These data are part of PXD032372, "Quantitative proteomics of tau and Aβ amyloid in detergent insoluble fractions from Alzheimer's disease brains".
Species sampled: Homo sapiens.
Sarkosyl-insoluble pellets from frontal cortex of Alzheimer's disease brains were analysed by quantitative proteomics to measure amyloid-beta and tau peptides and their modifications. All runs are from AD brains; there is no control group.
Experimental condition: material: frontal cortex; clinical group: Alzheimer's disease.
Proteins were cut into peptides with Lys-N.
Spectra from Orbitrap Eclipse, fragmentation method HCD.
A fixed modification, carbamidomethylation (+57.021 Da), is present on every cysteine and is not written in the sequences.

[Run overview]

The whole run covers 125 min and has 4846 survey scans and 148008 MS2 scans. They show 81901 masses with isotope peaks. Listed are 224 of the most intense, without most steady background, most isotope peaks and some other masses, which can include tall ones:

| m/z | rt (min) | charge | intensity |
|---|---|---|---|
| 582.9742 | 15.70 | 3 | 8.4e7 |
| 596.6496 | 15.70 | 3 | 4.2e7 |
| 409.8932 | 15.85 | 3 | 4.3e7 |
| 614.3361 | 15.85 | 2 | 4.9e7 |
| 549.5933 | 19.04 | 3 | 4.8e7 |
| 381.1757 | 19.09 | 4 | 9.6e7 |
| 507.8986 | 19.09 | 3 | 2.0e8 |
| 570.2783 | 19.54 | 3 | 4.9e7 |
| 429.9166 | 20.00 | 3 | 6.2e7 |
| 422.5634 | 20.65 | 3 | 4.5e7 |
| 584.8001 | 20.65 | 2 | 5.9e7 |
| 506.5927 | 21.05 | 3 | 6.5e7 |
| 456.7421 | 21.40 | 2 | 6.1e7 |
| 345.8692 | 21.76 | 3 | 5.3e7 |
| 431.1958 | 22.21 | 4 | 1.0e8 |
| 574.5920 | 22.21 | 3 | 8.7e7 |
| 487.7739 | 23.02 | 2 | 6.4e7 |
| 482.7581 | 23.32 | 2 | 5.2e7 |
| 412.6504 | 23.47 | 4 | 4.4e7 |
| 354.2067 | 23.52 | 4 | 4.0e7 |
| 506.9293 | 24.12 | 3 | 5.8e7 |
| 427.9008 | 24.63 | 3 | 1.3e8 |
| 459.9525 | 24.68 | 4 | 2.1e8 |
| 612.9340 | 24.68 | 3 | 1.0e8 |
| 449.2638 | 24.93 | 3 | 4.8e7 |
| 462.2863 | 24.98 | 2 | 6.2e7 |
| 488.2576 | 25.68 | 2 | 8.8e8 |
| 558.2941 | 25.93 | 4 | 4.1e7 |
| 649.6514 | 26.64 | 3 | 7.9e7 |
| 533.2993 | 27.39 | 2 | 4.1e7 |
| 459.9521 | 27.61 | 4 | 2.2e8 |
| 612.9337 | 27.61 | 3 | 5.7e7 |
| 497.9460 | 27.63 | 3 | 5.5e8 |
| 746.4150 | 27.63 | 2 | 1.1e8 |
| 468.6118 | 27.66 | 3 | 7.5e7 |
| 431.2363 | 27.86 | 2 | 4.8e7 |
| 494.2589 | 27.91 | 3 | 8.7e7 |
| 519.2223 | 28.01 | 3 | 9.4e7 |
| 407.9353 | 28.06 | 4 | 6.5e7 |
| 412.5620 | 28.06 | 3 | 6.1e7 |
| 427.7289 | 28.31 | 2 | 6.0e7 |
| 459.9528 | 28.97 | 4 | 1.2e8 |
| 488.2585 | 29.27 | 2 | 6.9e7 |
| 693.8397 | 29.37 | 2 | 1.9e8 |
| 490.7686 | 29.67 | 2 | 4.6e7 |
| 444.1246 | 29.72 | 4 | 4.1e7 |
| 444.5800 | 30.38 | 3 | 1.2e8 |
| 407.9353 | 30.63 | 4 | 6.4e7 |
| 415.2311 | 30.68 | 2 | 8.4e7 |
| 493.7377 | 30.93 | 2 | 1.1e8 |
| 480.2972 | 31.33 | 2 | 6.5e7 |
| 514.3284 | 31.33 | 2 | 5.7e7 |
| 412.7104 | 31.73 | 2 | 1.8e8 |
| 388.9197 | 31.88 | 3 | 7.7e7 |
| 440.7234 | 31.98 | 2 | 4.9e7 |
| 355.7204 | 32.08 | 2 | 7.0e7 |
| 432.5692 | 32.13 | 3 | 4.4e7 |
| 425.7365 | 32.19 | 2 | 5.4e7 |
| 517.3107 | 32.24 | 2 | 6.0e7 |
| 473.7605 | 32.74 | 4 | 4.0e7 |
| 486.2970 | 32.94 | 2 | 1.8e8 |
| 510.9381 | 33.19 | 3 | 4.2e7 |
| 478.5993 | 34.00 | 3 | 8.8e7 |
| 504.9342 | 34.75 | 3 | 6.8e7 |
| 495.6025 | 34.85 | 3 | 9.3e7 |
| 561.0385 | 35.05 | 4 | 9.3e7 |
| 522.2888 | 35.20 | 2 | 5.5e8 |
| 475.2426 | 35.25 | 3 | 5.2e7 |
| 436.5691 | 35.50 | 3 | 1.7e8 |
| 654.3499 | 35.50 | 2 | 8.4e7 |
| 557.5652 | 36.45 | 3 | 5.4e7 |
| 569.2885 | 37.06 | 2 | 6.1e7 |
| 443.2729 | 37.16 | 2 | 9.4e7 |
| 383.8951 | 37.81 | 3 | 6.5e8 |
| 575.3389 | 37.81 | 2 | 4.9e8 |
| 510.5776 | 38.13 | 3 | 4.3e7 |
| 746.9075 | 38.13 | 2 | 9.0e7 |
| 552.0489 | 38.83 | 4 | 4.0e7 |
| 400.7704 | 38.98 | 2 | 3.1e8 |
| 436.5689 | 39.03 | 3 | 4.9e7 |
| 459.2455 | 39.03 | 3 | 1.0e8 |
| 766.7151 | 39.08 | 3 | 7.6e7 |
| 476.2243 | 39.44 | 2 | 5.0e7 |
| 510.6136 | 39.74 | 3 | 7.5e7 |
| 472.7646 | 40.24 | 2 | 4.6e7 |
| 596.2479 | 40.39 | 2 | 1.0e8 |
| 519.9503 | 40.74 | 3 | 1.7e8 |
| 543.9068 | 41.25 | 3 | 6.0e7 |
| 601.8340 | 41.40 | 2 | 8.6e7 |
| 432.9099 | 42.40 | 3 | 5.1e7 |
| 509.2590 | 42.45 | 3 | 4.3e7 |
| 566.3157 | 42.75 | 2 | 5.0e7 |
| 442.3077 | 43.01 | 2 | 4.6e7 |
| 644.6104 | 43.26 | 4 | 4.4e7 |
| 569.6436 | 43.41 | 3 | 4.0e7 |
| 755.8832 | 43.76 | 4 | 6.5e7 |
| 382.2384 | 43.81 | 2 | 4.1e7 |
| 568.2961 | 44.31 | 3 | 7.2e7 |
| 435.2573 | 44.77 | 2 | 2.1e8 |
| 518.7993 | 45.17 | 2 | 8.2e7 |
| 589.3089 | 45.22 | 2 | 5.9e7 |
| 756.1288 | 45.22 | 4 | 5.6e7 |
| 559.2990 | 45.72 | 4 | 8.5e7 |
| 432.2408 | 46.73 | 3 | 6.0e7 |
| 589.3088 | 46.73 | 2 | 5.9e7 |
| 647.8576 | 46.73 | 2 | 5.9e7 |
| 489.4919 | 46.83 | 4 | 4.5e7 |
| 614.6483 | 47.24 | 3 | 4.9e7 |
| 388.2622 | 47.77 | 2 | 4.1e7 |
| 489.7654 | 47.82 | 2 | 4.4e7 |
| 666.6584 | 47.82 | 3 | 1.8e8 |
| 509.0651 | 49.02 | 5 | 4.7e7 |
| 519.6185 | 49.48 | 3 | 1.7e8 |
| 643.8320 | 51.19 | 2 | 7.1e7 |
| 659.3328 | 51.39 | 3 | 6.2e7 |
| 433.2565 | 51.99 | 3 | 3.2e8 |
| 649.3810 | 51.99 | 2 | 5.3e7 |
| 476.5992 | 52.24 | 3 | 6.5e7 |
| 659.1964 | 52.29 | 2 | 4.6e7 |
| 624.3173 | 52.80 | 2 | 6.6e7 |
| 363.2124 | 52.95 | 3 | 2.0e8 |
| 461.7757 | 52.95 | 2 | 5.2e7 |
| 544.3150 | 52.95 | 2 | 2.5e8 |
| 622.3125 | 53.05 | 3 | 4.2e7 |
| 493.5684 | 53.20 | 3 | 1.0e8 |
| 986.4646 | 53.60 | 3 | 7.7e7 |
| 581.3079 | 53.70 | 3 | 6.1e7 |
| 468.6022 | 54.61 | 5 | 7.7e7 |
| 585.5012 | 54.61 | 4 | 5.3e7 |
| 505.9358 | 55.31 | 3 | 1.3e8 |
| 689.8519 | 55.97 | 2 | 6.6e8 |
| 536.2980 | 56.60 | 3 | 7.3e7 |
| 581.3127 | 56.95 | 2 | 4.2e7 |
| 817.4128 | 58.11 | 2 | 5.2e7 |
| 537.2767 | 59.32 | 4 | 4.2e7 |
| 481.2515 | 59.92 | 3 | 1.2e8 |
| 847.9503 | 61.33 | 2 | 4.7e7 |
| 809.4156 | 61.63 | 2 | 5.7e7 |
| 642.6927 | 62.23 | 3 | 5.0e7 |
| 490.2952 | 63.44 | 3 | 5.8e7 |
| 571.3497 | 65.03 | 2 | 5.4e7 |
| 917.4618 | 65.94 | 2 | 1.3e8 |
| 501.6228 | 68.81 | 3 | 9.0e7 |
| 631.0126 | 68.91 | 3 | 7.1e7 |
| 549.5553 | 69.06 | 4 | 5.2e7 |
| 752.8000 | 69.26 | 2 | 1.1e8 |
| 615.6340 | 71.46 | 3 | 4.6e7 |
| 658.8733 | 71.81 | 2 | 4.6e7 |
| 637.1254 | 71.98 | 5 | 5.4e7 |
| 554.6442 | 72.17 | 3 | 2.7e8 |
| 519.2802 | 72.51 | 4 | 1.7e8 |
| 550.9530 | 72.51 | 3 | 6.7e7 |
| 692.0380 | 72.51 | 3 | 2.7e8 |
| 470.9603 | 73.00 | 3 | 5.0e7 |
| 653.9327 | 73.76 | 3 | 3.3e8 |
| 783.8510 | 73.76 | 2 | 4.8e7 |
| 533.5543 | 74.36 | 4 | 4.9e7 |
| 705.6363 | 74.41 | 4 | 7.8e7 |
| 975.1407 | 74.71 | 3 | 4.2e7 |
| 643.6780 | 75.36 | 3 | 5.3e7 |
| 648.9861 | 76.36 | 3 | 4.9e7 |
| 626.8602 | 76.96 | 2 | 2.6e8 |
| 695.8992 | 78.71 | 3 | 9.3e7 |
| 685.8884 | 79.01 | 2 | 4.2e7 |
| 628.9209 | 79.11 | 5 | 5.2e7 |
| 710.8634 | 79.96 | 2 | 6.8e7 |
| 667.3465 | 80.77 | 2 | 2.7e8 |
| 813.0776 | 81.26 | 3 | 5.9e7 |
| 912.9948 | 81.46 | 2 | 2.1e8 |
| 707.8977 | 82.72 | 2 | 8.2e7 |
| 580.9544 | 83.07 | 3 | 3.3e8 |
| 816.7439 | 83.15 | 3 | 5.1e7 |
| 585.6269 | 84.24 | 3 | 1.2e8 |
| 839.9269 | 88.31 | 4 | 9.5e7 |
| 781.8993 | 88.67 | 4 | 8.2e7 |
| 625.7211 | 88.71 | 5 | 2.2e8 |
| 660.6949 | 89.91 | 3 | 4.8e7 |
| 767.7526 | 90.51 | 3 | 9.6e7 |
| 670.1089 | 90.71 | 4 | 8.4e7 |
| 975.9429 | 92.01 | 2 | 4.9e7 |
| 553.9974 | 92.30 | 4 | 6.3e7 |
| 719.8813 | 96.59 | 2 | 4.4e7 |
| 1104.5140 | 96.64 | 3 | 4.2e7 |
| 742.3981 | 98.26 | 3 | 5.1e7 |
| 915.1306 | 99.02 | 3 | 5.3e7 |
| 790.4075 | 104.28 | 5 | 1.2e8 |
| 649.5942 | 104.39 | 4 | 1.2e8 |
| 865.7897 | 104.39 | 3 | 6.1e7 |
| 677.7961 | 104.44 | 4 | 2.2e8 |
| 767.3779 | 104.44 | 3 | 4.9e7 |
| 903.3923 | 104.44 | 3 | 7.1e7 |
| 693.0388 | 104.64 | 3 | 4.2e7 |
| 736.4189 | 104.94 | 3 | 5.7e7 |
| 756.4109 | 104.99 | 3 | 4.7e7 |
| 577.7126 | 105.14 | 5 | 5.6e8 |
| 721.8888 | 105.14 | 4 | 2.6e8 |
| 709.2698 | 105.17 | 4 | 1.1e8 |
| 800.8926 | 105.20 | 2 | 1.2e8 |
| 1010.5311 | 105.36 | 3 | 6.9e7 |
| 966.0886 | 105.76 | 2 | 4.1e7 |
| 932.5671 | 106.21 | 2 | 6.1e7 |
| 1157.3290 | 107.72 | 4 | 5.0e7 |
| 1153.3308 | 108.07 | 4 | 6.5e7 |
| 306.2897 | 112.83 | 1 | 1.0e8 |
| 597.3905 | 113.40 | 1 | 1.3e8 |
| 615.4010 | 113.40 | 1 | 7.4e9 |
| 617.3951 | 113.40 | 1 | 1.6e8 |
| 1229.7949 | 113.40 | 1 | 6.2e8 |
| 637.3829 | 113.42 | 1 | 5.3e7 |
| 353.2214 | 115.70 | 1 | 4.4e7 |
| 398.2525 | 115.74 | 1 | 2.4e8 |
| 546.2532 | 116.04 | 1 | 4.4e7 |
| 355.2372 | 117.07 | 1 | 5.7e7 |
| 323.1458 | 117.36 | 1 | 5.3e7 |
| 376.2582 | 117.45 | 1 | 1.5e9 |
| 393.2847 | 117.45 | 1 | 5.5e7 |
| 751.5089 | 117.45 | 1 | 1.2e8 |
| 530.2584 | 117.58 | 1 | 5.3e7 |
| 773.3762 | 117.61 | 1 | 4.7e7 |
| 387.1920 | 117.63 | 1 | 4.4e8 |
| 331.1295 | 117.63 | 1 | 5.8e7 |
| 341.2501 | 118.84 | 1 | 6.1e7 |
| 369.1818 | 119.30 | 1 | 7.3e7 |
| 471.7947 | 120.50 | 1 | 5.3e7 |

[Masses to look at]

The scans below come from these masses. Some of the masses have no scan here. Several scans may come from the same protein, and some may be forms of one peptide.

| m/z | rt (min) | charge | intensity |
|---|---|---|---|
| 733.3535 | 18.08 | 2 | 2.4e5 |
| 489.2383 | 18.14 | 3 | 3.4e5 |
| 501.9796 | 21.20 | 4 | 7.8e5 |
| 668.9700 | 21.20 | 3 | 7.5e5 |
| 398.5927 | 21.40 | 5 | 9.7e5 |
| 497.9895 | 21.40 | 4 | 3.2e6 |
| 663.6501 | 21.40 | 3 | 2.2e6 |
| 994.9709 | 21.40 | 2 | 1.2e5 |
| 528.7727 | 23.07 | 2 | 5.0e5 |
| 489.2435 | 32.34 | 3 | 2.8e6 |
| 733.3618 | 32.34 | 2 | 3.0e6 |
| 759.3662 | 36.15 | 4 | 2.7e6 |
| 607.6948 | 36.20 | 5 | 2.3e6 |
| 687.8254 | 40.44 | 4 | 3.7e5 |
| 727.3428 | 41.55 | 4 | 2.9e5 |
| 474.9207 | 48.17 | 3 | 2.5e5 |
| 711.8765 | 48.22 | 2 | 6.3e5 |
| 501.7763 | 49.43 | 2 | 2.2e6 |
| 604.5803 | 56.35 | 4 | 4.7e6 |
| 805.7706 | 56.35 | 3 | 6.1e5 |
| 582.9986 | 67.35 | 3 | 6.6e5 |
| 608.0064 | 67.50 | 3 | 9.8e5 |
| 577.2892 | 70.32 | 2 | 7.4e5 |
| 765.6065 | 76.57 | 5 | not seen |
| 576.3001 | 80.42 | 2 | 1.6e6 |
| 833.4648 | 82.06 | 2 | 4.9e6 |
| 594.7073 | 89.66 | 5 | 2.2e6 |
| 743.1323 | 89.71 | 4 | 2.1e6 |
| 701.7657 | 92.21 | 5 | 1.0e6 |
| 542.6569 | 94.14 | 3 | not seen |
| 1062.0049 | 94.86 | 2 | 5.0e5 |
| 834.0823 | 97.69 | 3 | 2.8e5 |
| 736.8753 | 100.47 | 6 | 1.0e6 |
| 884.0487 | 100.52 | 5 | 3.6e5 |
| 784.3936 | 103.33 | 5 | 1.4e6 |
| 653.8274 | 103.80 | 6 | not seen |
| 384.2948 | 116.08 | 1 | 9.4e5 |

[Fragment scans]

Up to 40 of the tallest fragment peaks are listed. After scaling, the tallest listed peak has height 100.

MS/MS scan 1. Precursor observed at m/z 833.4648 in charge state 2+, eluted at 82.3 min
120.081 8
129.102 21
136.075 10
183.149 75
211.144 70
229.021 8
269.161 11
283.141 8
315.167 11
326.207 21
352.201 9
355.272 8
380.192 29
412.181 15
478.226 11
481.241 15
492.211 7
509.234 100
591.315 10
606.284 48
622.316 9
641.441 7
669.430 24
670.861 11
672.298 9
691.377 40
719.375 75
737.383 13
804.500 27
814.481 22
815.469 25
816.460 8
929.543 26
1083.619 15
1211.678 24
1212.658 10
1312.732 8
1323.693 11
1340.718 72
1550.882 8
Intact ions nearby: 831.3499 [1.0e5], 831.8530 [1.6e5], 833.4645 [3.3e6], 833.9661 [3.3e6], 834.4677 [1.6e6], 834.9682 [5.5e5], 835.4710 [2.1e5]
Ranking:
1. KLINSLYPPGQEPIP (prob. 99%)
Source protein: Transgelin-3 (TAGLN3, Q9UI15)
Peak annotations: 326.207: y3; 737.383: y7; 355.272: b3; 669.430: b6; 929.543: b8; 1083.619: b10; 1211.678: b11; 1340.718: b12; 670.861: b12++; 211.144: y2-H2O; 622.316: y6-H2O; 719.375: y7-H2O; 814.481: b7-H2O; 815.469: b7-NH3; 1323.693: b12-NH3; 1312.732: a12; 283.141: int. PGQ; 315.167: int. INS; 380.192: int. PPGQ; 412.181: int. PGQE; 478.226: int. NSLY; 509.234: int. PPGQE; 606.284: int. PPGQEP; 136.075: Y immonium

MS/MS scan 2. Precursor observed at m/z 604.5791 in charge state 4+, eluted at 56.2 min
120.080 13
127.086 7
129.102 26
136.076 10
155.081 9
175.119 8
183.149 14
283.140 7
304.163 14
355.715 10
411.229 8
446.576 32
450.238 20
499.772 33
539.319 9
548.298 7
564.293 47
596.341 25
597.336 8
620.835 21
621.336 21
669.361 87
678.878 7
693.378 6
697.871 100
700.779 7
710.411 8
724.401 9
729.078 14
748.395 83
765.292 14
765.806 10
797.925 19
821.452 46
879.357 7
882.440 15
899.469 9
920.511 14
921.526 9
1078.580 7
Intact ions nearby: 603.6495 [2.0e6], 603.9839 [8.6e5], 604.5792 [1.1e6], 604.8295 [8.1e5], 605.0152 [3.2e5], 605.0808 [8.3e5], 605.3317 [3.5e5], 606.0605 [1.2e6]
Ranking:
1. KPLAEGPQVTGPIEVPAARAEER (prob. 99%)
Source protein: Cysteine-rich protein 2 (CRIP2, P52943)
Peak annotations: 175.119: y1; 304.163: y2; 899.469: y8; 450.238: y8++; 499.772: y9++; 564.293: y10++; 620.835: y11++; 669.361: y12++; 446.576: y12+++; 697.871: y13++; 748.395: y14++; 797.925: y15++; 539.319: b5; 596.341: b6; 821.452: b8; 411.229: b8++; 920.511: b9; 1078.580: b11; 882.440: y8-NH3; 127.086: int. GP-CO; 155.081: int. GP; 283.140: int. GPQ; 621.336: y11++ iso1

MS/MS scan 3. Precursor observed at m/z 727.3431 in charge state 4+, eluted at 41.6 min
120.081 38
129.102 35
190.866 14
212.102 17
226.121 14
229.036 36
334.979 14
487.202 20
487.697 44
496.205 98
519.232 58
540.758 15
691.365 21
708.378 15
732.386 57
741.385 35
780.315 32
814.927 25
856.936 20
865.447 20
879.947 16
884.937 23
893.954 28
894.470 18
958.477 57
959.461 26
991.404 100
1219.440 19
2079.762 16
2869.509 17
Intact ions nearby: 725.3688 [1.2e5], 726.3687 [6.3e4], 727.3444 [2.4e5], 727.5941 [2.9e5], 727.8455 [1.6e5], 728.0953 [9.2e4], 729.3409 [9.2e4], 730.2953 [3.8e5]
Ranking:
1. ASGPPKGPSRASSVTTFTGEPNTCPRCS (prob. 90%)
Source protein: Cysteine-rich protein 2 (CRIP2, P52943)
Peak annotations: 519.232: y4; 780.315: y6; 991.404: y8; 496.205: y8++; 741.385: b16++; 814.927: b17++; 865.447: b18++; 893.954: b19++; 958.477: b20++; 487.202: y8-H2O++; 487.697: y8-NH3++; 732.386: b16-H2O++; 856.936: b18-NH3++; 884.937: b19-H2O++; 212.102: int. PN; 120.081: F immonium

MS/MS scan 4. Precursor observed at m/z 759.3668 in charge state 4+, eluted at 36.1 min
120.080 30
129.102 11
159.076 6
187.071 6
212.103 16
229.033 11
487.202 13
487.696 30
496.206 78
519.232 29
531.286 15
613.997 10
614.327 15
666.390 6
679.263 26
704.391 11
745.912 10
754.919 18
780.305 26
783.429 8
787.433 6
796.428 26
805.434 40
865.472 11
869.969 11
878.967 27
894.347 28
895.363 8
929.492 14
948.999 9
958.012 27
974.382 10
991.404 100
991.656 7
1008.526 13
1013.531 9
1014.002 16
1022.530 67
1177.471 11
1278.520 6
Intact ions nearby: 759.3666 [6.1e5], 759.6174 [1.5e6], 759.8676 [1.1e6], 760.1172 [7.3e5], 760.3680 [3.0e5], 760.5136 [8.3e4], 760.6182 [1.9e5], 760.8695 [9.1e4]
Compared with scan 3, the neutral mass is about 128.09 Da heavier. Shared peaks include that scan's y4, y6, y8 and y8++. Moved by the same mass, divided by the ion's charge: that scan's b16++ to 805.434 (b17++ here), b17++ to 878.967 (b18++ here), b18++ to 929.492 (b19++ here), b19++ to 958.012 (b20++ here), b20++ to 1022.530 (b21++ here).
Ranking:
1. KASGPPKGPSRASSVTTFTGEPNTCPRCS (prob. 90%)
Source protein: Cysteine-rich protein 2 (CRIP2, P52943)
Peak annotations: 519.232: y4; 679.263: y5; 780.305: y6; 894.347: y7; 991.404: y8; 496.206: y8++; 1177.471: y10; 1278.520: y11; 666.390: b7; 704.391: b15++; 754.919: b16++; 805.434: b17++; 878.967: b18++; 929.492: b19++; 958.012: b20++; 1022.530: b21++; 974.382: y8-NH3; 487.202: y8-H2O++; 487.696: y8-NH3++; 745.912: b16-H2O++; 796.428: b17-H2O++; 869.969: b18-H2O++; 948.999: b20-H2O++; 1013.531: b21-H2O++; 1014.002: b21-NH3++; 159.076: int. AS; 187.071: int. GE; 212.103: int. PN; 120.080: F immonium

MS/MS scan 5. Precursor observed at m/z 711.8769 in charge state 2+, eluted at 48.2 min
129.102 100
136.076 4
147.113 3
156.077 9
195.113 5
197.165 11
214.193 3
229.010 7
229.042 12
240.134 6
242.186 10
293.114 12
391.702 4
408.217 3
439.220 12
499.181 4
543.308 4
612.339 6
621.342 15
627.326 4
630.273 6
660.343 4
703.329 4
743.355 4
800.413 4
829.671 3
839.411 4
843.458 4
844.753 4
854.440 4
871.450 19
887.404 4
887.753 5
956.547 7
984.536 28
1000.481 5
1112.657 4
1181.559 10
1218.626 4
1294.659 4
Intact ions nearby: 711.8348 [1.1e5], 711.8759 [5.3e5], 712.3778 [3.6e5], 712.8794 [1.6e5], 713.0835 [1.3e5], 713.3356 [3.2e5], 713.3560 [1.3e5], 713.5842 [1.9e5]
Ranking:
1. KILNDDTALKEY (prob. 99%)
Source protein: UV excision repair protein RAD23 homolog B (RAD23B, P54727)
Peak annotations: 439.220: y3; 839.411: y7; 1181.559: y10; 1294.659: y11; 242.186: b2; 800.413: b7; 871.450: b8; 984.536: b9; 621.342: b11++; 293.114: y2-H2O; 391.702: b7-H2O++; 854.440: b8-NH3; 612.339: b11-H2O++; 214.193: a2; 843.458: a8; 956.547: a9; 136.076: Y immonium

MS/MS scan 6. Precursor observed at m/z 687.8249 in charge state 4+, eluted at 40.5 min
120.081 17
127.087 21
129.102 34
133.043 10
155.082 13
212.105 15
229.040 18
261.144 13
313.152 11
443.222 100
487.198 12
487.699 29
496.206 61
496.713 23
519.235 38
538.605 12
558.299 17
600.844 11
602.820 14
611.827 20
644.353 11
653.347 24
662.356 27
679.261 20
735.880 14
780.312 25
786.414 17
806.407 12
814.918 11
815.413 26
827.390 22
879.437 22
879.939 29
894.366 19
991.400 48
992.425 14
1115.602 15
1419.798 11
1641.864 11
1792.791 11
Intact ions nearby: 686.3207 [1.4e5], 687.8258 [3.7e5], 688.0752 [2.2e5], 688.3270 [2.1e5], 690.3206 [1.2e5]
Compared with scan 3, the neutral mass is about 158.07 Da lighter. Shared peaks include scan 3's y4, y6, y8 and y8++. Shifted by that mass, divided by the ion's charge: that scan's b16++ to 662.356 (b14++ here), b17++ to 735.880 (b15++ here), b18++ to 786.414 (b16++ here), b19++ to 814.918 (b17++ here), b20++ to 879.437 (b18++ here).
Ranking:
1. GPPKGPSRASSVTTFTGEPNTCPRCS (prob. 90%)
Source protein: Cysteine-rich protein 2 (CRIP2, P52943)
Peak annotations: 519.235: y4; 679.261: y5; 780.312: y6; 894.366: y7; 991.400: y8; 496.206: y8++; 155.082: b2; 611.827: b13++; 662.356: b14++; 735.880: b15++; 786.414: b16++; 814.918: b17++; 879.437: b18++; 487.198: y8-H2O++; 487.699: y8-NH3++; 602.820: b13-H2O++; 653.347: b14-H2O++; 806.407: b17-NH3++; 127.087: a2; 313.152: int. PNT; 120.081: F immonium; 133.043: C(cam) immonium; 879.939: b18++ iso1

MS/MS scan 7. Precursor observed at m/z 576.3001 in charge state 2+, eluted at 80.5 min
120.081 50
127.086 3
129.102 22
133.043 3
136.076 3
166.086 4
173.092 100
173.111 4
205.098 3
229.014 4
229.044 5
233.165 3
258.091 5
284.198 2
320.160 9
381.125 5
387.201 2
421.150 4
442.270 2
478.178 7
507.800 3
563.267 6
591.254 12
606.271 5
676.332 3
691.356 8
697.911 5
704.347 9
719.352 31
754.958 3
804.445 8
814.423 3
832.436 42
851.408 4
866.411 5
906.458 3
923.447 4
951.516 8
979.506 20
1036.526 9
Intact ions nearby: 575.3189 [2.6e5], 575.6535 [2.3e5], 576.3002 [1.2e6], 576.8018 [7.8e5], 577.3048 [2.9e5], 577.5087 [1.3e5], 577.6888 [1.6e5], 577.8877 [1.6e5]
Ranking:
1. KPCYGILFGP (prob. 99%)
Source protein: Cysteine-rich protein 2 (CRIP2, P52943)
Peak annotations: 173.092: y2; 320.160: y3; 606.271: b5; 719.352: b6; 832.436: b7; 979.506: b8; 1036.526: b9; 814.423: b7-H2O; 691.356: a6; 804.445: a7; 951.516: a8; 205.098: int. FG; 258.091: int. PC; 284.198: int. GIL; 381.125: int. CYG; 421.150: int. PCY; 478.178: int. PCYG; 591.254: int. PCYGI; 704.347: int. PCYGIL; 120.081: F immonium; 133.043: C(cam) immonium; 136.076: Y immonium

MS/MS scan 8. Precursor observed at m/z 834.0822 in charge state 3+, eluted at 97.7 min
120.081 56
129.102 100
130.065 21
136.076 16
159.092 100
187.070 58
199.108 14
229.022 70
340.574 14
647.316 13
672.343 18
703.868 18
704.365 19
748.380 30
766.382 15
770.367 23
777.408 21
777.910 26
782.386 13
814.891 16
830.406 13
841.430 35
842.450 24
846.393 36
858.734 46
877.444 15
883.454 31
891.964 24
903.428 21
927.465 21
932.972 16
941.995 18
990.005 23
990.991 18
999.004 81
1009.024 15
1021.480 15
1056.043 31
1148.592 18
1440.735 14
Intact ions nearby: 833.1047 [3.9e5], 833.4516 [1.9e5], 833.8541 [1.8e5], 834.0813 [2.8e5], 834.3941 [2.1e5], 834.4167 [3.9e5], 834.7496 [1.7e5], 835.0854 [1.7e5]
Ranking:
1. KAAETYGVRTTDIFQTVDLWEG (prob. 90%)
Source protein: Transgelin-3 (TAGLN3, Q9UI15)
Peak annotations: 647.316: b12++; 703.868: b13++; 777.408: b14++; 841.430: b15++; 891.964: b16++; 999.004: b18++; 1148.592: b20++; 187.070: y2-H2O; 883.454: b16-NH3++; 932.972: b17-NH3++; 990.005: b18-H2O++; 120.081: F immonium; 136.076: Y immonium; 159.092: W immonium; 704.365: b13++ iso1; 777.910: b14++ iso1

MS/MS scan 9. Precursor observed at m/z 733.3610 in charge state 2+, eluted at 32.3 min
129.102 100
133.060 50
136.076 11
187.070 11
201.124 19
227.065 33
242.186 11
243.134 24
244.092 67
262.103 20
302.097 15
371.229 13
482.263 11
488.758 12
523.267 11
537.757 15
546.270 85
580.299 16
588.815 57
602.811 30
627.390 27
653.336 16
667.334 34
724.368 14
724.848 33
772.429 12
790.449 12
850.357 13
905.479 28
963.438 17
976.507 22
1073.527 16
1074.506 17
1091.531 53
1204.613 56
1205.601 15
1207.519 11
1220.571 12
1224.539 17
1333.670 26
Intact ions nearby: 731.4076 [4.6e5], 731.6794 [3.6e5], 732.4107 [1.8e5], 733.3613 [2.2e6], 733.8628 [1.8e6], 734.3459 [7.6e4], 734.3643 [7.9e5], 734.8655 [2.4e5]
Ranking:
1. KIEQKYDADLEN (prob. 99%)
Source protein: Transgelin-3 (TAGLN3, Q9UI15)
Peak annotations: 133.060: y1; 262.103: y2; 1224.539: y10; 242.186: b2; 371.229: b3; 627.390: b5; 790.449: b6; 905.479: b7; 976.507: b8; 488.758: b8++; 1091.531: b9; 546.270: b9++; 1204.613: b10; 602.811: b10++; 1333.670: b11; 667.334: b11++; 244.092: y2-H2O; 1207.519: y10-NH3; 482.263: b4-NH3; 772.429: b6-H2O; 1073.527: b9-H2O; 1074.506: b9-NH3; 537.757: b9-NH3++; 724.848: parent-NH3++; 187.070: int. DA; 243.134: int. IE; 302.097: int. DAD; 136.076: Y immonium

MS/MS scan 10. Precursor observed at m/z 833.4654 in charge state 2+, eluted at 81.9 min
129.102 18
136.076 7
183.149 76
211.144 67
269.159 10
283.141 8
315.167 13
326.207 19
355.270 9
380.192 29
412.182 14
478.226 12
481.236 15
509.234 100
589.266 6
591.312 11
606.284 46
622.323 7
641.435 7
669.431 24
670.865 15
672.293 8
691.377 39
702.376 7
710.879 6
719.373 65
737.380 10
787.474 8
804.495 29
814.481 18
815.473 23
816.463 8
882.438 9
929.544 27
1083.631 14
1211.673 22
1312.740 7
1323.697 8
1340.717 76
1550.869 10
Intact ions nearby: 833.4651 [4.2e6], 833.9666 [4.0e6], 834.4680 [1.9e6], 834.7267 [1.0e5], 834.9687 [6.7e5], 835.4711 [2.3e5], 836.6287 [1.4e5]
The same precursor as scan 1 and at about the same time. Shared peaks include that scan's b6, b8, b10, b11, b12, b12++, y3 and y7.
Ranking:
1. KLINSLYPPGQEPIP (prob. 99%)
Source protein: Transgelin-3 (TAGLN3, Q9UI15)
Peak annotations: 326.207: y3; 737.380: y7; 355.270: b3; 669.431: b6; 929.544: b8; 1083.631: b10; 1211.673: b11; 1340.717: b12; 670.865: b12++; 1550.869: b14; 211.144: y2-H2O; 622.323: y6-H2O; 719.373: y7-H2O; 814.481: b7-H2O; 815.473: b7-NH3; 1323.697: b12-NH3; 710.879: b13-NH3++; 641.435: a6; 283.141: int. PGQ; 315.167: int. INS; 380.192: int. PPGQ; 412.182: int. PGQE; 478.226: int. NSLY; 509.234: int. PPGQE; 606.284: int. PPGQEP; 136.076: Y immonium

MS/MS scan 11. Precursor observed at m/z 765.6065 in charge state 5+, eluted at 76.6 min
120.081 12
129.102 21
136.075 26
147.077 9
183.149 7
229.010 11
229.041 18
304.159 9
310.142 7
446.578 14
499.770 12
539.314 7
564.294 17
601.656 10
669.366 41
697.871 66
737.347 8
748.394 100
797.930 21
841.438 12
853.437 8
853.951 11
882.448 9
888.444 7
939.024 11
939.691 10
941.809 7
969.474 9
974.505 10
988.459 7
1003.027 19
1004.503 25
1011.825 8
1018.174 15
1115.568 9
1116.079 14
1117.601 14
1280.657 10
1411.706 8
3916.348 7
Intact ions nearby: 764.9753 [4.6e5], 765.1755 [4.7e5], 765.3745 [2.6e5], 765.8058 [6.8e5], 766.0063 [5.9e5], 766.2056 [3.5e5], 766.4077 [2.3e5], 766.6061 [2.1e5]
Compared with scan 2, this peptide measures about 1408.71 Da heavier. Recurring here: that scan's y2, y9++, y10++, y12++, y12+++, y13++, y14++ and y15++. Moved by the same mass, divided by the ion's charge: scan 2's b8++ to 1115.568 (b22++ here).
Ranking:
1. KGVNIGGAGSYIYEKPLAEGPQVTGPIEVPAARAEER (prob. 90%)
Source protein: Cysteine-rich protein 2 (CRIP2, P52943)
Peak annotations: 304.159: y2; 499.770: y9++; 564.294: y10++; 669.366: y12++; 446.578: y12+++; 697.871: y13++; 748.394: y14++; 797.930: y15++; 841.438: b10; 1004.503: b11; 1117.601: b12; 1280.657: b13; 974.505: b19++; 1003.027: b20++; 1115.568: b22++; 882.448: y8-NH3; 853.437: y16-NH3++; 136.075: Y immonium; 1116.079: b22++ iso1

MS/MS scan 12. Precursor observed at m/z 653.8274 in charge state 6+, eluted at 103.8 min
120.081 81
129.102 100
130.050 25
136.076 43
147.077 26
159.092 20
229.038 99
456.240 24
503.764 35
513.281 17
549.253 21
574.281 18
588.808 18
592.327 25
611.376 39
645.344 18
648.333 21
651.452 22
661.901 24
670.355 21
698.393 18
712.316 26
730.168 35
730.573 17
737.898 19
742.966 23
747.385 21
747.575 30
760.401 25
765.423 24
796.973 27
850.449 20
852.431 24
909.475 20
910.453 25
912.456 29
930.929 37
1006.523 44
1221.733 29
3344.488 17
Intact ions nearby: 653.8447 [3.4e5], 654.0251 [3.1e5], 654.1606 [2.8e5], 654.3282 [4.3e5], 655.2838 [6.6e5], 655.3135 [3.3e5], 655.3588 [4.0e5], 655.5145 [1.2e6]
Ranking:
1. KYDADLENKLVDWIILQCAEDIEHPPPGRAHFQ (prob. 60%)
Source protein: Transgelin-3 (TAGLN3, Q9UI15), if the peptide is right
Peak annotations: 147.077: y1; 909.475: y8; 1006.523: y9; 503.764: y9++; 930.929: y16++; 645.344: b11++; 852.431: b14++; 130.050: y1-NH3; 120.081: F immonium; 136.076: Y immonium; 159.092: W immonium

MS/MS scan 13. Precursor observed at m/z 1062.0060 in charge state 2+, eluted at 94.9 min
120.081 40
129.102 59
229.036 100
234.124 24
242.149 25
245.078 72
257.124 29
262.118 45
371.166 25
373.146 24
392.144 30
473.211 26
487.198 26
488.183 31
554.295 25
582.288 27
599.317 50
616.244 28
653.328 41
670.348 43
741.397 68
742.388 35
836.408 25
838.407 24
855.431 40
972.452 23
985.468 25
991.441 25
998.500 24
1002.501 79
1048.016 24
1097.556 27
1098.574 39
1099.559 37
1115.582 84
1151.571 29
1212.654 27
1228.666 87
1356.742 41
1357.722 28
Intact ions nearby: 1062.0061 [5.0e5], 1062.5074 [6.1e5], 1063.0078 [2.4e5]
Ranking:
1. KNENLAANFLLQQNFDED (prob. 90%)
Source protein: UV excision repair protein RAD23 homolog B (RAD23B, P54727)
Peak annotations: 599.317: b5; 670.348: b6; 741.397: b7; 855.431: b8; 1002.501: b9; 1115.582: b10; 1228.666: b11; 1356.742: b12; 245.078: y2-H2O; 582.288: b5-NH3; 653.328: b6-NH3; 838.407: b8-NH3; 985.468: b9-NH3; 1097.556: b10-H2O; 1098.574: b10-NH3; 234.124: int. NF-CO; 242.149: int. LQ; 257.124: int. QQ; 262.118: int. NF; 371.166: int. QQN; 392.144: int. FDE; 120.081: F immonium

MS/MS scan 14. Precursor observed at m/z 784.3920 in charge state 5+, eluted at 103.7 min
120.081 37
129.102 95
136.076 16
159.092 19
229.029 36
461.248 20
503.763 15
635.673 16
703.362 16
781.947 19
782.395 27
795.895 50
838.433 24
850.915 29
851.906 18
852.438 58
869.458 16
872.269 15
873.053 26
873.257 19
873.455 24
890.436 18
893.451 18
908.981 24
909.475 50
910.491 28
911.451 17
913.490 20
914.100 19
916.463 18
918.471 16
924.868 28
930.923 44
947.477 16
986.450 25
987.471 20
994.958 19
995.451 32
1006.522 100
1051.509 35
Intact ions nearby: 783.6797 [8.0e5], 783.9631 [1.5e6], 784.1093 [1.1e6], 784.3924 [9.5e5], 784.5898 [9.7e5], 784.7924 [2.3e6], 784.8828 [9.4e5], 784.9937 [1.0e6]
Ranking:
1. KYDADLENKLVDWIILQCAEDIEHPPPGRAHFQ (prob. 90%)
Source protein: Transgelin-3 (TAGLN3, Q9UI15)
Peak annotations: 909.475: y8; 1006.522: y9; 503.763: y9++; 850.915: y15++; 930.923: y16++; 994.958: y17++; 1051.509: y18++; 795.895: b13++; 852.438: b14++; 908.981: b15++; 986.450: y17-NH3++; 120.081: F immonium; 136.076: Y immonium; 159.092: W immonium; 995.451: y17++ iso1

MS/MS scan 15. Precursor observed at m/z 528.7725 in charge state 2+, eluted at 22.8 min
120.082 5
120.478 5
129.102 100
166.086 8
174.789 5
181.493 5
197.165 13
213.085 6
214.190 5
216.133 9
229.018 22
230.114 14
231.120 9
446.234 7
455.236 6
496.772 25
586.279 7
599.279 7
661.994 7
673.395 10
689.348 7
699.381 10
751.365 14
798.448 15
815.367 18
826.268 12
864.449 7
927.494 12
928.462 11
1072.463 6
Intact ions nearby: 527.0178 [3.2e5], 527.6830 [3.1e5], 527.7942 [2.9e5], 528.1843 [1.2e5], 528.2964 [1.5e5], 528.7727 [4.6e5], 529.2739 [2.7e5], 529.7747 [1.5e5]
Ranking:
1. KISESKM(+15.99)AF (prob. 95%)
Source protein: Transgelin-3 (TAGLN3, Q9UI15)
Peak annotations: 166.086: y1; 599.279: y5; 815.367: y7; 928.462: y8; 673.395: b6; 446.234: b8++; 751.365: y7-CH4SO; 864.449: y8-CH4SO; 214.190: a2; 120.082: F immonium

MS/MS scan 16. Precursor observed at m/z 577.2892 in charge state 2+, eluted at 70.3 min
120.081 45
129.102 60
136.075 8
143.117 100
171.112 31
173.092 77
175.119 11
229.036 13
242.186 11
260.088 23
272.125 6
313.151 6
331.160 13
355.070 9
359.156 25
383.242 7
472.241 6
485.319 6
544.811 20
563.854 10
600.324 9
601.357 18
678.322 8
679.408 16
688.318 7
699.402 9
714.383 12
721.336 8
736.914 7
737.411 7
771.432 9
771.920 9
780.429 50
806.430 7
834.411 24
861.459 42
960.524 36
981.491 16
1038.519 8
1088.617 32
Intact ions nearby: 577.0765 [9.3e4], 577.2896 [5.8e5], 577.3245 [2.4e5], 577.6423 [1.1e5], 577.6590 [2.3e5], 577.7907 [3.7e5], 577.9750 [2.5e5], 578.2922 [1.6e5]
Ranking:
1. KPCYATLFGP (prob. 90%)
Source protein: Cysteine-rich protein 2 (CRIP2, P52943)
Peak annotations: 173.092: y2; 721.336: b6; 834.411: b7; 981.491: b8; 1038.519: b9; 806.430: a7; 120.081: F immonium; 136.075: Y immonium

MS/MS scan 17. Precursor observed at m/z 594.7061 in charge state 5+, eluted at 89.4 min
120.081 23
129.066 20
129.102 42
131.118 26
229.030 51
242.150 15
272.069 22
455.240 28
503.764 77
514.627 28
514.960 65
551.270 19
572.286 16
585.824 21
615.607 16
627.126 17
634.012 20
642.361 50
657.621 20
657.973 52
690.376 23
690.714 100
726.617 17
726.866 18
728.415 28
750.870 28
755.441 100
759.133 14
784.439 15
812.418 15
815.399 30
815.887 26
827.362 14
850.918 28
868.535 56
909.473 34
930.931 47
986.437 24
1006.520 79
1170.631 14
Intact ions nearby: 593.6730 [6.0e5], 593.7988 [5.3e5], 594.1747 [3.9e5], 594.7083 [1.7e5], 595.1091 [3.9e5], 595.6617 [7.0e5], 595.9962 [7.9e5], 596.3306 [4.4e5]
Against scan 14, the neutral mass is about 948.43 Da lighter. Shared peaks include scan 14's y8, y9, y9++, y15++ and y16++.
Ranking:
1. KLVDWIILQCAEDIEHPPPGRAHFQ (prob. 90%)
Source protein: Transgelin-3 (TAGLN3, Q9UI15)
Peak annotations: 812.418: y7; 909.473: y8; 455.240: y8++; 1006.520: y9; 503.764: y9++; 572.286: y10++; 750.870: y13++; 815.399: y14++; 850.918: y15++; 930.931: y16++; 642.361: b5; 755.441: b6; 868.535: b7; 129.066: y1-H2O; 986.437: y17-NH3++; 242.150: int. LQ; 120.081: F immonium

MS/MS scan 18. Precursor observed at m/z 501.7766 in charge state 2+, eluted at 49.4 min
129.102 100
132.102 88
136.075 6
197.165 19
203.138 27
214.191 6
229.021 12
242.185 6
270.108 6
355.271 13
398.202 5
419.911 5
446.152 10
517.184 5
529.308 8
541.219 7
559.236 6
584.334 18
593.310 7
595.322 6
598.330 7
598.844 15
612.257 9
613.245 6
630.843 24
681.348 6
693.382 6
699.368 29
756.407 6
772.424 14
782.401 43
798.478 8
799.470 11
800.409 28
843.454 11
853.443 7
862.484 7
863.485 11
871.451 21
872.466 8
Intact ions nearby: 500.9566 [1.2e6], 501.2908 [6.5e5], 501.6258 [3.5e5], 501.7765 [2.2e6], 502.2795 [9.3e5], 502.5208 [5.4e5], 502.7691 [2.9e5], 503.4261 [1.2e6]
Against scan 5, this peptide measures about 420.20 Da lighter. Shared peaks include scan 5's b2, b7 and b8.
Ranking:
1. KILNDDTAL (prob. 99%)
Source protein: UV excision repair protein RAD23 homolog B (RAD23B, P54727)
Peak annotations: 132.102: y1; 203.138: y2; 242.185: b2; 355.271: b3; 584.334: b5; 699.368: b6; 800.409: b7; 871.451: b8; 681.348: b6-H2O; 782.401: b7-H2O; 853.443: b8-H2O; 214.191: a2; 772.424: a7; 843.454: a8; 446.152: int. NDDT

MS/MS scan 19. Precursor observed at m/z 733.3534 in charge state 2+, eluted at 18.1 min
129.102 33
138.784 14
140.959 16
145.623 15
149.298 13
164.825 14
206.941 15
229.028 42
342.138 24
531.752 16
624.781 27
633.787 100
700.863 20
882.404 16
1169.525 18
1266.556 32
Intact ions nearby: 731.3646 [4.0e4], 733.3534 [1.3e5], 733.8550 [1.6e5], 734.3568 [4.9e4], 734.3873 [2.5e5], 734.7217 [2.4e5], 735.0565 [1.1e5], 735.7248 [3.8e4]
Ranking:
1. KAPGTEGQQQVHGE (prob. 90%)
Source protein: Protein lifeguard 2 (FAIM2, Q9BWQ8)
Peak annotations: 342.138: y3; 882.404: y8; 1169.525: y11; 1266.556: y12; 633.787: y12++; 624.781: y12-H2O++

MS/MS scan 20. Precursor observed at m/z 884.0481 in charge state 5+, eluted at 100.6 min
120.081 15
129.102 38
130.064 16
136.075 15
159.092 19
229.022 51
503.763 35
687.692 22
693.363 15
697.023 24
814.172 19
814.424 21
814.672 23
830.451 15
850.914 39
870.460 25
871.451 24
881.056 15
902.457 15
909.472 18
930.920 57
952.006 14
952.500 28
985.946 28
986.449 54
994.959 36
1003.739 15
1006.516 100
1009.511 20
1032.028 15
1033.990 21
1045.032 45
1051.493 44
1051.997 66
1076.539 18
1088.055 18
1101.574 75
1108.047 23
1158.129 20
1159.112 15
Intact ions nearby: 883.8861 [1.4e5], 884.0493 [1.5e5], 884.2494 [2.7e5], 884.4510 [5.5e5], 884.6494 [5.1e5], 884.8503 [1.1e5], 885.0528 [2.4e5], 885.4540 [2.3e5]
Compared with scan 14, this peptide measures about 498.28 Da heavier. The peaks in common include that scan's y8, y9, y9++, y15++, y16++, y17++ and y18++. Moved by the same mass, divided by the ion's charge: that scan's b13++ to 1045.032 (b17++ here), b14++ to 1101.574 (b18++ here), b15++ to 1158.129 (b19++ here).
Ranking:
1. KIEQKYDADLENKLVDWIILQCAEDIEHPPPGRAHFQ (prob. 90%)
Source protein: Transgelin-3 (TAGLN3, Q9UI15)
Peak annotations: 909.472: y8; 1006.516: y9; 503.763: y9++; 693.363: y12++; 850.914: y15++; 930.920: y16++; 994.959: y17++; 1051.493: y18++; 1108.047: y19++; 952.006: b16++; 1045.032: b17++; 697.023: b17+++; 1101.574: b18++; 1158.129: b19++; 985.946: y17-H2O++; 986.449: y17-NH3++; 120.081: F immonium; 136.075: Y immonium; 159.092: W immonium; 952.500: b16++ iso1; 1051.997: y18++ iso1

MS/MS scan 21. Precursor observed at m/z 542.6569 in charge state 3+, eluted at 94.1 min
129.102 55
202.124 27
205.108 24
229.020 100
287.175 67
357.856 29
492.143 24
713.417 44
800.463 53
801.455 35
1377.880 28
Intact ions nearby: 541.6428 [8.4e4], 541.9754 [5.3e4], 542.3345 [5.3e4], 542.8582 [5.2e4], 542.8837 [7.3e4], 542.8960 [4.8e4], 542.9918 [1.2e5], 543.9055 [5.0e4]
Ranking:
1. KKIDDLIGDLVQRL (prob. 60%)
Source protein: Bis(5'-adenosyl)-triphosphatase ENPP4 (ENPP4, Q9Y6X5), if the peptide is right
Peak annotations: 800.463: y7; 129.102: b2++; 713.417: b6

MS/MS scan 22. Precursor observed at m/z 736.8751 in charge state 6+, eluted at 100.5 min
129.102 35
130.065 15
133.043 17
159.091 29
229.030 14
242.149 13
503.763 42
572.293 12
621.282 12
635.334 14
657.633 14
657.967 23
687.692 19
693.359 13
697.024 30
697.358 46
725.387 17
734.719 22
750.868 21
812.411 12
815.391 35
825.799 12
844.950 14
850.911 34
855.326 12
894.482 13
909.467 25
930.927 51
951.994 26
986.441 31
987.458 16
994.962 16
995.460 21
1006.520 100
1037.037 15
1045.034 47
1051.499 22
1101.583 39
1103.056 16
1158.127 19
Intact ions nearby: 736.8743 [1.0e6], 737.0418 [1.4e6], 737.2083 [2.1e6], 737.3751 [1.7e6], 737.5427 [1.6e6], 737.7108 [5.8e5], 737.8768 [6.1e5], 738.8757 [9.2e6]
Same neutral mass as scan 20, at another charge and at about the same time. Recurring here: scan 20's y8, y9, y9++, y12++, y15++, y16++, y17++ and y18++.
Ranking:
1. KIEQKYDADLENKLVDWIILQCAEDIEHPPPGRAHFQ (prob. 90%)
Source protein: Transgelin-3 (TAGLN3, Q9UI15)
Peak annotations: 812.411: y7; 909.467: y8; 1006.520: y9; 503.763: y9++; 572.293: y10++; 693.359: y12++; 750.868: y13++; 815.391: y14++; 850.911: y15++; 930.927: y16++; 994.962: y17++; 1051.499: y18++; 844.950: b14++; 894.482: b15++; 951.994: b16++; 1045.034: b17++; 697.024: b17+++; 1101.583: b18++; 734.719: b18+++; 1158.127: b19++; 986.441: y17-NH3++; 242.149: int. LQ; 133.043: C(cam) immonium; 159.091: W immonium; 697.358: b17+++ iso1; 995.460: y17++ iso1

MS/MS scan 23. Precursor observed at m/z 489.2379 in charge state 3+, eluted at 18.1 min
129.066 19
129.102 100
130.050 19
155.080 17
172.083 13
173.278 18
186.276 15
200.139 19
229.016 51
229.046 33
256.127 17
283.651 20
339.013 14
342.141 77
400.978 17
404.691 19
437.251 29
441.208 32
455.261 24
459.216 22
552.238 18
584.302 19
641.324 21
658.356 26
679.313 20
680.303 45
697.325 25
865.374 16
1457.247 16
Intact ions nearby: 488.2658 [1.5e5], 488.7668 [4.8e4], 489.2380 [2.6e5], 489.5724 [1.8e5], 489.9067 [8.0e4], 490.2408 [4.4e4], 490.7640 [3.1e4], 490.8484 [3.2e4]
Ranking:
1. KAPGTEGQQQVHGE (prob. 99%)
Source protein: Protein lifeguard 2 (FAIM2, Q9BWQ8)
Peak annotations: 342.141: y3; 441.208: y4; 697.325: y6; 200.139: b2; 455.261: b5; 584.302: b6; 641.324: b7; 130.050: y1-H2O; 552.238: y5-NH3; 679.313: y6-H2O; 680.303: y6-NH3; 865.374: y8-NH3; 437.251: b5-H2O; 283.651: b6-H2O++; 155.080: int. PG; 256.127: int. PGT

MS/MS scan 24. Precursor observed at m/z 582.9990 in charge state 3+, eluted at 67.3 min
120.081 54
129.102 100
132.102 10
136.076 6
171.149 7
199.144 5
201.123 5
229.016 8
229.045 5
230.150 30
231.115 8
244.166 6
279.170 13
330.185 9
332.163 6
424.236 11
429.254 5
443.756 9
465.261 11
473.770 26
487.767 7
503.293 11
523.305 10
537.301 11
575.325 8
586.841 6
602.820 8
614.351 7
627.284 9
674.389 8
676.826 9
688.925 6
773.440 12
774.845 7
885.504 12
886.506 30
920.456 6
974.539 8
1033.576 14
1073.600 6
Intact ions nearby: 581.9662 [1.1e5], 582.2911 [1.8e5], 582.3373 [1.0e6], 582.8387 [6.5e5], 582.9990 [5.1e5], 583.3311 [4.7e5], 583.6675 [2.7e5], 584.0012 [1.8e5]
Ranking:
1. KIDEKNFVVVMVTKP (prob. 90%)
Source protein: UV excision repair protein RAD23 homolog B (RAD23B, P54727)
Peak annotations: 244.166: y2; 575.325: y5; 674.389: y6; 614.351: b5; 974.539: b8; 487.767: b8++; 1073.600: b9; 537.301: b9++; 586.841: b10++; 330.185: int. VVM; 332.163: int. MVT; 429.254: int. VVVM; 120.081: F immonium

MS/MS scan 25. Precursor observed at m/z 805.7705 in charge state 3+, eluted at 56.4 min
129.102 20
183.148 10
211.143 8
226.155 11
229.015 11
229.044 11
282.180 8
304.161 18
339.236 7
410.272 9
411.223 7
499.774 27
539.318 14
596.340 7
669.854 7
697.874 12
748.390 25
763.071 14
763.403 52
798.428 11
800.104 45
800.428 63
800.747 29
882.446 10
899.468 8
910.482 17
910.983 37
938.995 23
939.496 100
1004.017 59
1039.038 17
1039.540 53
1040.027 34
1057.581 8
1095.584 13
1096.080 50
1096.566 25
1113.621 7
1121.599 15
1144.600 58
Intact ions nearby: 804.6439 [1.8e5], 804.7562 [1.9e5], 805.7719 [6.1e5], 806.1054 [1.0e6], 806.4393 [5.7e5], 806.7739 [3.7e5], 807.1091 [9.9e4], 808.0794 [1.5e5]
Same neutral mass as scan 2, at another charge and at about the same time. The peaks in common include scan 2's b5, b6, b8++, y2, y8, y9++, y13++ and y14++.
Ranking:
1. KPLAEGPQVTGPIEVPAARAEER (prob. 99%)
Source protein: Cysteine-rich protein 2 (CRIP2, P52943)
Peak annotations: 304.161: y2; 899.468: y8; 499.774: y9++; 697.874: y13++; 748.390: y14++; 910.482: y17++; 938.995: y18++; 1039.038: y20++; 1095.584: y21++; 763.071: y22+++; 226.155: b2; 339.236: b3; 410.272: b4; 539.318: b5; 596.340: b6; 411.223: b8++; 882.446: y8-NH3; 800.104: parent-NH3+++; 282.180: int. PLA; 910.983: y17++ iso1

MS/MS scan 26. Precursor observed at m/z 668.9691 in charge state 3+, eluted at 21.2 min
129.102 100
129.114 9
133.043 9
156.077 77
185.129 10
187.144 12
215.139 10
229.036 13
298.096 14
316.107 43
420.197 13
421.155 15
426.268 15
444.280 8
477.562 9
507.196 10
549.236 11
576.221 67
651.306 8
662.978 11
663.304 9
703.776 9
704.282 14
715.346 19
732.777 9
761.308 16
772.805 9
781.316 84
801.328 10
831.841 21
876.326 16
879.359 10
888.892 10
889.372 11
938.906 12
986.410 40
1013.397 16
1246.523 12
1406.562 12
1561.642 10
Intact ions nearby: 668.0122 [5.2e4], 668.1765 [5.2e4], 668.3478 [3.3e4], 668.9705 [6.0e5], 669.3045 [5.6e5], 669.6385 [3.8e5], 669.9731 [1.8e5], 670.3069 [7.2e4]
Ranking:
1. KTLTPGGHAEHDGQPYCH (prob. 99%)
Source protein: Cysteine-rich protein 2 (CRIP2, P52943)
Peak annotations: 156.077: y1; 316.107: y2; 576.221: y4; 704.282: y5; 761.308: y6; 876.326: y7; 1013.397: y8; 507.196: y8++; 732.777: y13++; 1561.642: y14; 781.316: y14++; 831.841: y15++; 938.906: y17++; 444.280: b4; 651.306: b13++; 715.346: b14++; 298.096: y2-H2O; 772.805: y14-NH3++; 879.359: y16-H2O++; 426.268: b4-H2O; 662.978: parent-H2O+++; 663.304: parent-NH3+++; 187.144: int. TL-CO; 215.139: int. TL; 420.197: int. PGGHA; 421.155: int. PYC; 133.043: C(cam) immonium

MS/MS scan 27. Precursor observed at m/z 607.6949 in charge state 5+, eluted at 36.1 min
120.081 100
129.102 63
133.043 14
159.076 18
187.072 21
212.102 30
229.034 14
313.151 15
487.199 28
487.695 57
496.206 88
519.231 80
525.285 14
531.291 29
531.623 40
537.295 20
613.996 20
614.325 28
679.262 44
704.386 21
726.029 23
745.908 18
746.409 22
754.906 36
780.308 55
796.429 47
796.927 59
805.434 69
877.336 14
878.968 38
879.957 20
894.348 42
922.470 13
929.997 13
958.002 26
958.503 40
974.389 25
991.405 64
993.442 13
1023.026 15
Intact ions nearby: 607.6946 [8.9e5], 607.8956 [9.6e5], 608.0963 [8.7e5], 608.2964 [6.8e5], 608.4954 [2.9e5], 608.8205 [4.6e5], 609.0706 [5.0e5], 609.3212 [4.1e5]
The same neutral mass as scan 4, at another charge and at about the same time. Shared peaks include scan 4's b18++, b20++, y4, y5, y6, y7, y8 and y8++.
Ranking:
1. KASGPPKGPSRASSVTTFTGEPNTCPRCS (prob. 90%)
Source protein: Cysteine-rich protein 2 (CRIP2, P52943)
Peak annotations: 519.231: y4; 679.262: y5; 780.308: y6; 894.348: y7; 991.405: y8; 496.206: y8++; 704.386: b15++; 754.906: b16++; 805.434: b17++; 537.295: b17+++; 878.968: b18++; 958.002: b20++; 487.199: y8-H2O++; 487.695: y8-NH3++; 745.908: b16-H2O++; 796.429: b17-H2O++; 796.927: b17-NH3++; 159.076: int. AS; 187.072: int. GE; 212.102: int. PN; 313.151: int. PNT; 120.081: F immonium; 133.043: C(cam) immonium; 746.409: b16-H2O++ iso1; 958.503: b20++ iso1

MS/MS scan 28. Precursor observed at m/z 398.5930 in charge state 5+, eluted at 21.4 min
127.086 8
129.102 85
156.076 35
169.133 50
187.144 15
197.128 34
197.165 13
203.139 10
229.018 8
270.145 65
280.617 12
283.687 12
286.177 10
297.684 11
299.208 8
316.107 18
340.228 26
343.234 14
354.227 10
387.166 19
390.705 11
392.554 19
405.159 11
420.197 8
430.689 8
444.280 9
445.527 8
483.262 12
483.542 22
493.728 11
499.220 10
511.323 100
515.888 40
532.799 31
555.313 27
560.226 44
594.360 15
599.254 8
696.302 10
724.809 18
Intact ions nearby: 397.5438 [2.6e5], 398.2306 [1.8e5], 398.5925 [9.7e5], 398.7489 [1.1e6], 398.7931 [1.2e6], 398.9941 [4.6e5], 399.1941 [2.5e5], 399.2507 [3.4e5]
Ranking:
1. KTLTPGGHAEHDGKPFCH (prob. 99%)
Source protein: Cysteine-rich protein 2 (CRIP2, P52943)
Peak annotations: 156.076: y1; 316.107: y2; 560.226: y4; 280.617: y4++; 430.689: y7++; 499.220: y8++; 599.254: y10++; 445.527: y11+++; 696.302: y12++; 724.809: y13++; 483.542: y13+++; 515.888: y14+++; 343.234: b3; 444.280: b4; 405.159: int. PFC; 420.197: int. PGGHA

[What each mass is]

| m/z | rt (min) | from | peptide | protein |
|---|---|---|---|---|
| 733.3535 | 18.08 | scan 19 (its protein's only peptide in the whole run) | KAPGTEGQQQVHGE | FAIM2 (rests on one peptide) |
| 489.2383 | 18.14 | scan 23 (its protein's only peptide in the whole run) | KAPGTEGQQQVHGE | FAIM2 (rests on one peptide) |
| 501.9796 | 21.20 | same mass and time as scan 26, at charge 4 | KTLTPGGHAEHDGQPYCH | CRIP2 |
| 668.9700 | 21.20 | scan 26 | KTLTPGGHAEHDGQPYCH | CRIP2 |
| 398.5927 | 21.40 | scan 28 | KTLTPGGHAEHDGKPFCH | CRIP2 |
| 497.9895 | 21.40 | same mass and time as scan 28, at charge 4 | KTLTPGGHAEHDGKPFCH | CRIP2 |
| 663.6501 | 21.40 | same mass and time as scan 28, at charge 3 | KTLTPGGHAEHDGKPFCH | CRIP2 |
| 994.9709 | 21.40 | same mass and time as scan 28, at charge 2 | KTLTPGGHAEHDGKPFCH | CRIP2 |
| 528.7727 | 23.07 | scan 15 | KISESKM(+15.99)AF | TAGLN3 |
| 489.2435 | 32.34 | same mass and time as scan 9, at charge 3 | KIEQKYDADLEN | TAGLN3 |
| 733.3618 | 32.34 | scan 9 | KIEQKYDADLEN | TAGLN3 |
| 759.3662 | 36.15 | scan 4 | KASGPPKGPSRASSVTTFTGEPNTCPRCS | CRIP2 |
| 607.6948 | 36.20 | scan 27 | KASGPPKGPSRASSVTTFTGEPNTCPRCS | CRIP2 |
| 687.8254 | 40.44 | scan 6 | GPPKGPSRASSVTTFTGEPNTCPRCS | CRIP2 |
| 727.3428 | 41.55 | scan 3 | ASGPPKGPSRASSVTTFTGEPNTCPRCS | CRIP2 |
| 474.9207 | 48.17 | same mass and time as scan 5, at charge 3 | KILNDDTALKEY | RAD23B |
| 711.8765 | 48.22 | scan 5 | KILNDDTALKEY | RAD23B |
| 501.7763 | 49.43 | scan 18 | KILNDDTAL | RAD23B |
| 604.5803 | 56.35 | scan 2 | KPLAEGPQVTGPIEVPAARAEER | CRIP2 |
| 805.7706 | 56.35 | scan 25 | KPLAEGPQVTGPIEVPAARAEER | CRIP2 |
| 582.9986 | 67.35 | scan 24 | KIDEKNFVVVMVTKP | RAD23B |
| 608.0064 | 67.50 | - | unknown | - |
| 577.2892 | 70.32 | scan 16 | KPCYATLFGP | CRIP2 |
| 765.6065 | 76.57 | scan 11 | KGVNIGGAGSYIYEKPLAEGPQVTGPIEVPAARAEER | CRIP2 |
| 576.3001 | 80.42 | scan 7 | KPCYGILFGP | CRIP2 |
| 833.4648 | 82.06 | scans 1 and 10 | KLINSLYPPGQEPIP | TAGLN3 |
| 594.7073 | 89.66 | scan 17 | KLVDWIILQCAEDIEHPPPGRAHFQ | TAGLN3 |
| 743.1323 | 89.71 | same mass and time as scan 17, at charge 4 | KLVDWIILQCAEDIEHPPPGRAHFQ | TAGLN3 |
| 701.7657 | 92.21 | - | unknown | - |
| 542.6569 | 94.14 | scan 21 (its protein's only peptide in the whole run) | KKIDDLIGDLVQRL (uncertain) | ENPP4, if the peptide is right (rests on one peptide) |
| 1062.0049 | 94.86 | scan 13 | KNENLAANFLLQQNFDED | RAD23B |
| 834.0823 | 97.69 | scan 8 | KAAETYGVRTTDIFQTVDLWEG | TAGLN3 |
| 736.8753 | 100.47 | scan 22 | KIEQKYDADLENKLVDWIILQCAEDIEHPPPGRAHFQ | TAGLN3 |
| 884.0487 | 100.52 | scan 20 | KIEQKYDADLENKLVDWIILQCAEDIEHPPPGRAHFQ | TAGLN3 |
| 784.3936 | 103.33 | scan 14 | KYDADLENKLVDWIILQCAEDIEHPPPGRAHFQ | TAGLN3 |
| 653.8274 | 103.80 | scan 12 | KYDADLENKLVDWIILQCAEDIEHPPPGRAHFQ (uncertain) | TAGLN3, if the peptide is right |
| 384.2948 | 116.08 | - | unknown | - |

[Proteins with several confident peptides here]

- Scans 1, 8, 9, 10, 14, 15, 17, 20 and 22: 7 peptides of Transgelin-3 (TAGLN3, Q9UI15). These scans cover residues 17-53, 64-87 and 98-119 of its 199 residues. Scan 12 may belong here too.
- Scans 2, 3, 4, 6, 7, 11, 16, 25, 26, 27 and 28: 9 peptides of Cysteine-rich protein 2 (CRIP2, P52943). These scans cover residues 37-130 and 158-185 of its 208 residues.
- Scans 5, 13, 18 and 24: 4 peptides of UV excision repair protein RAD23 homolog B (RAD23B, P54727). These scans cover residues 51-77 and 392-409 of its 409 residues.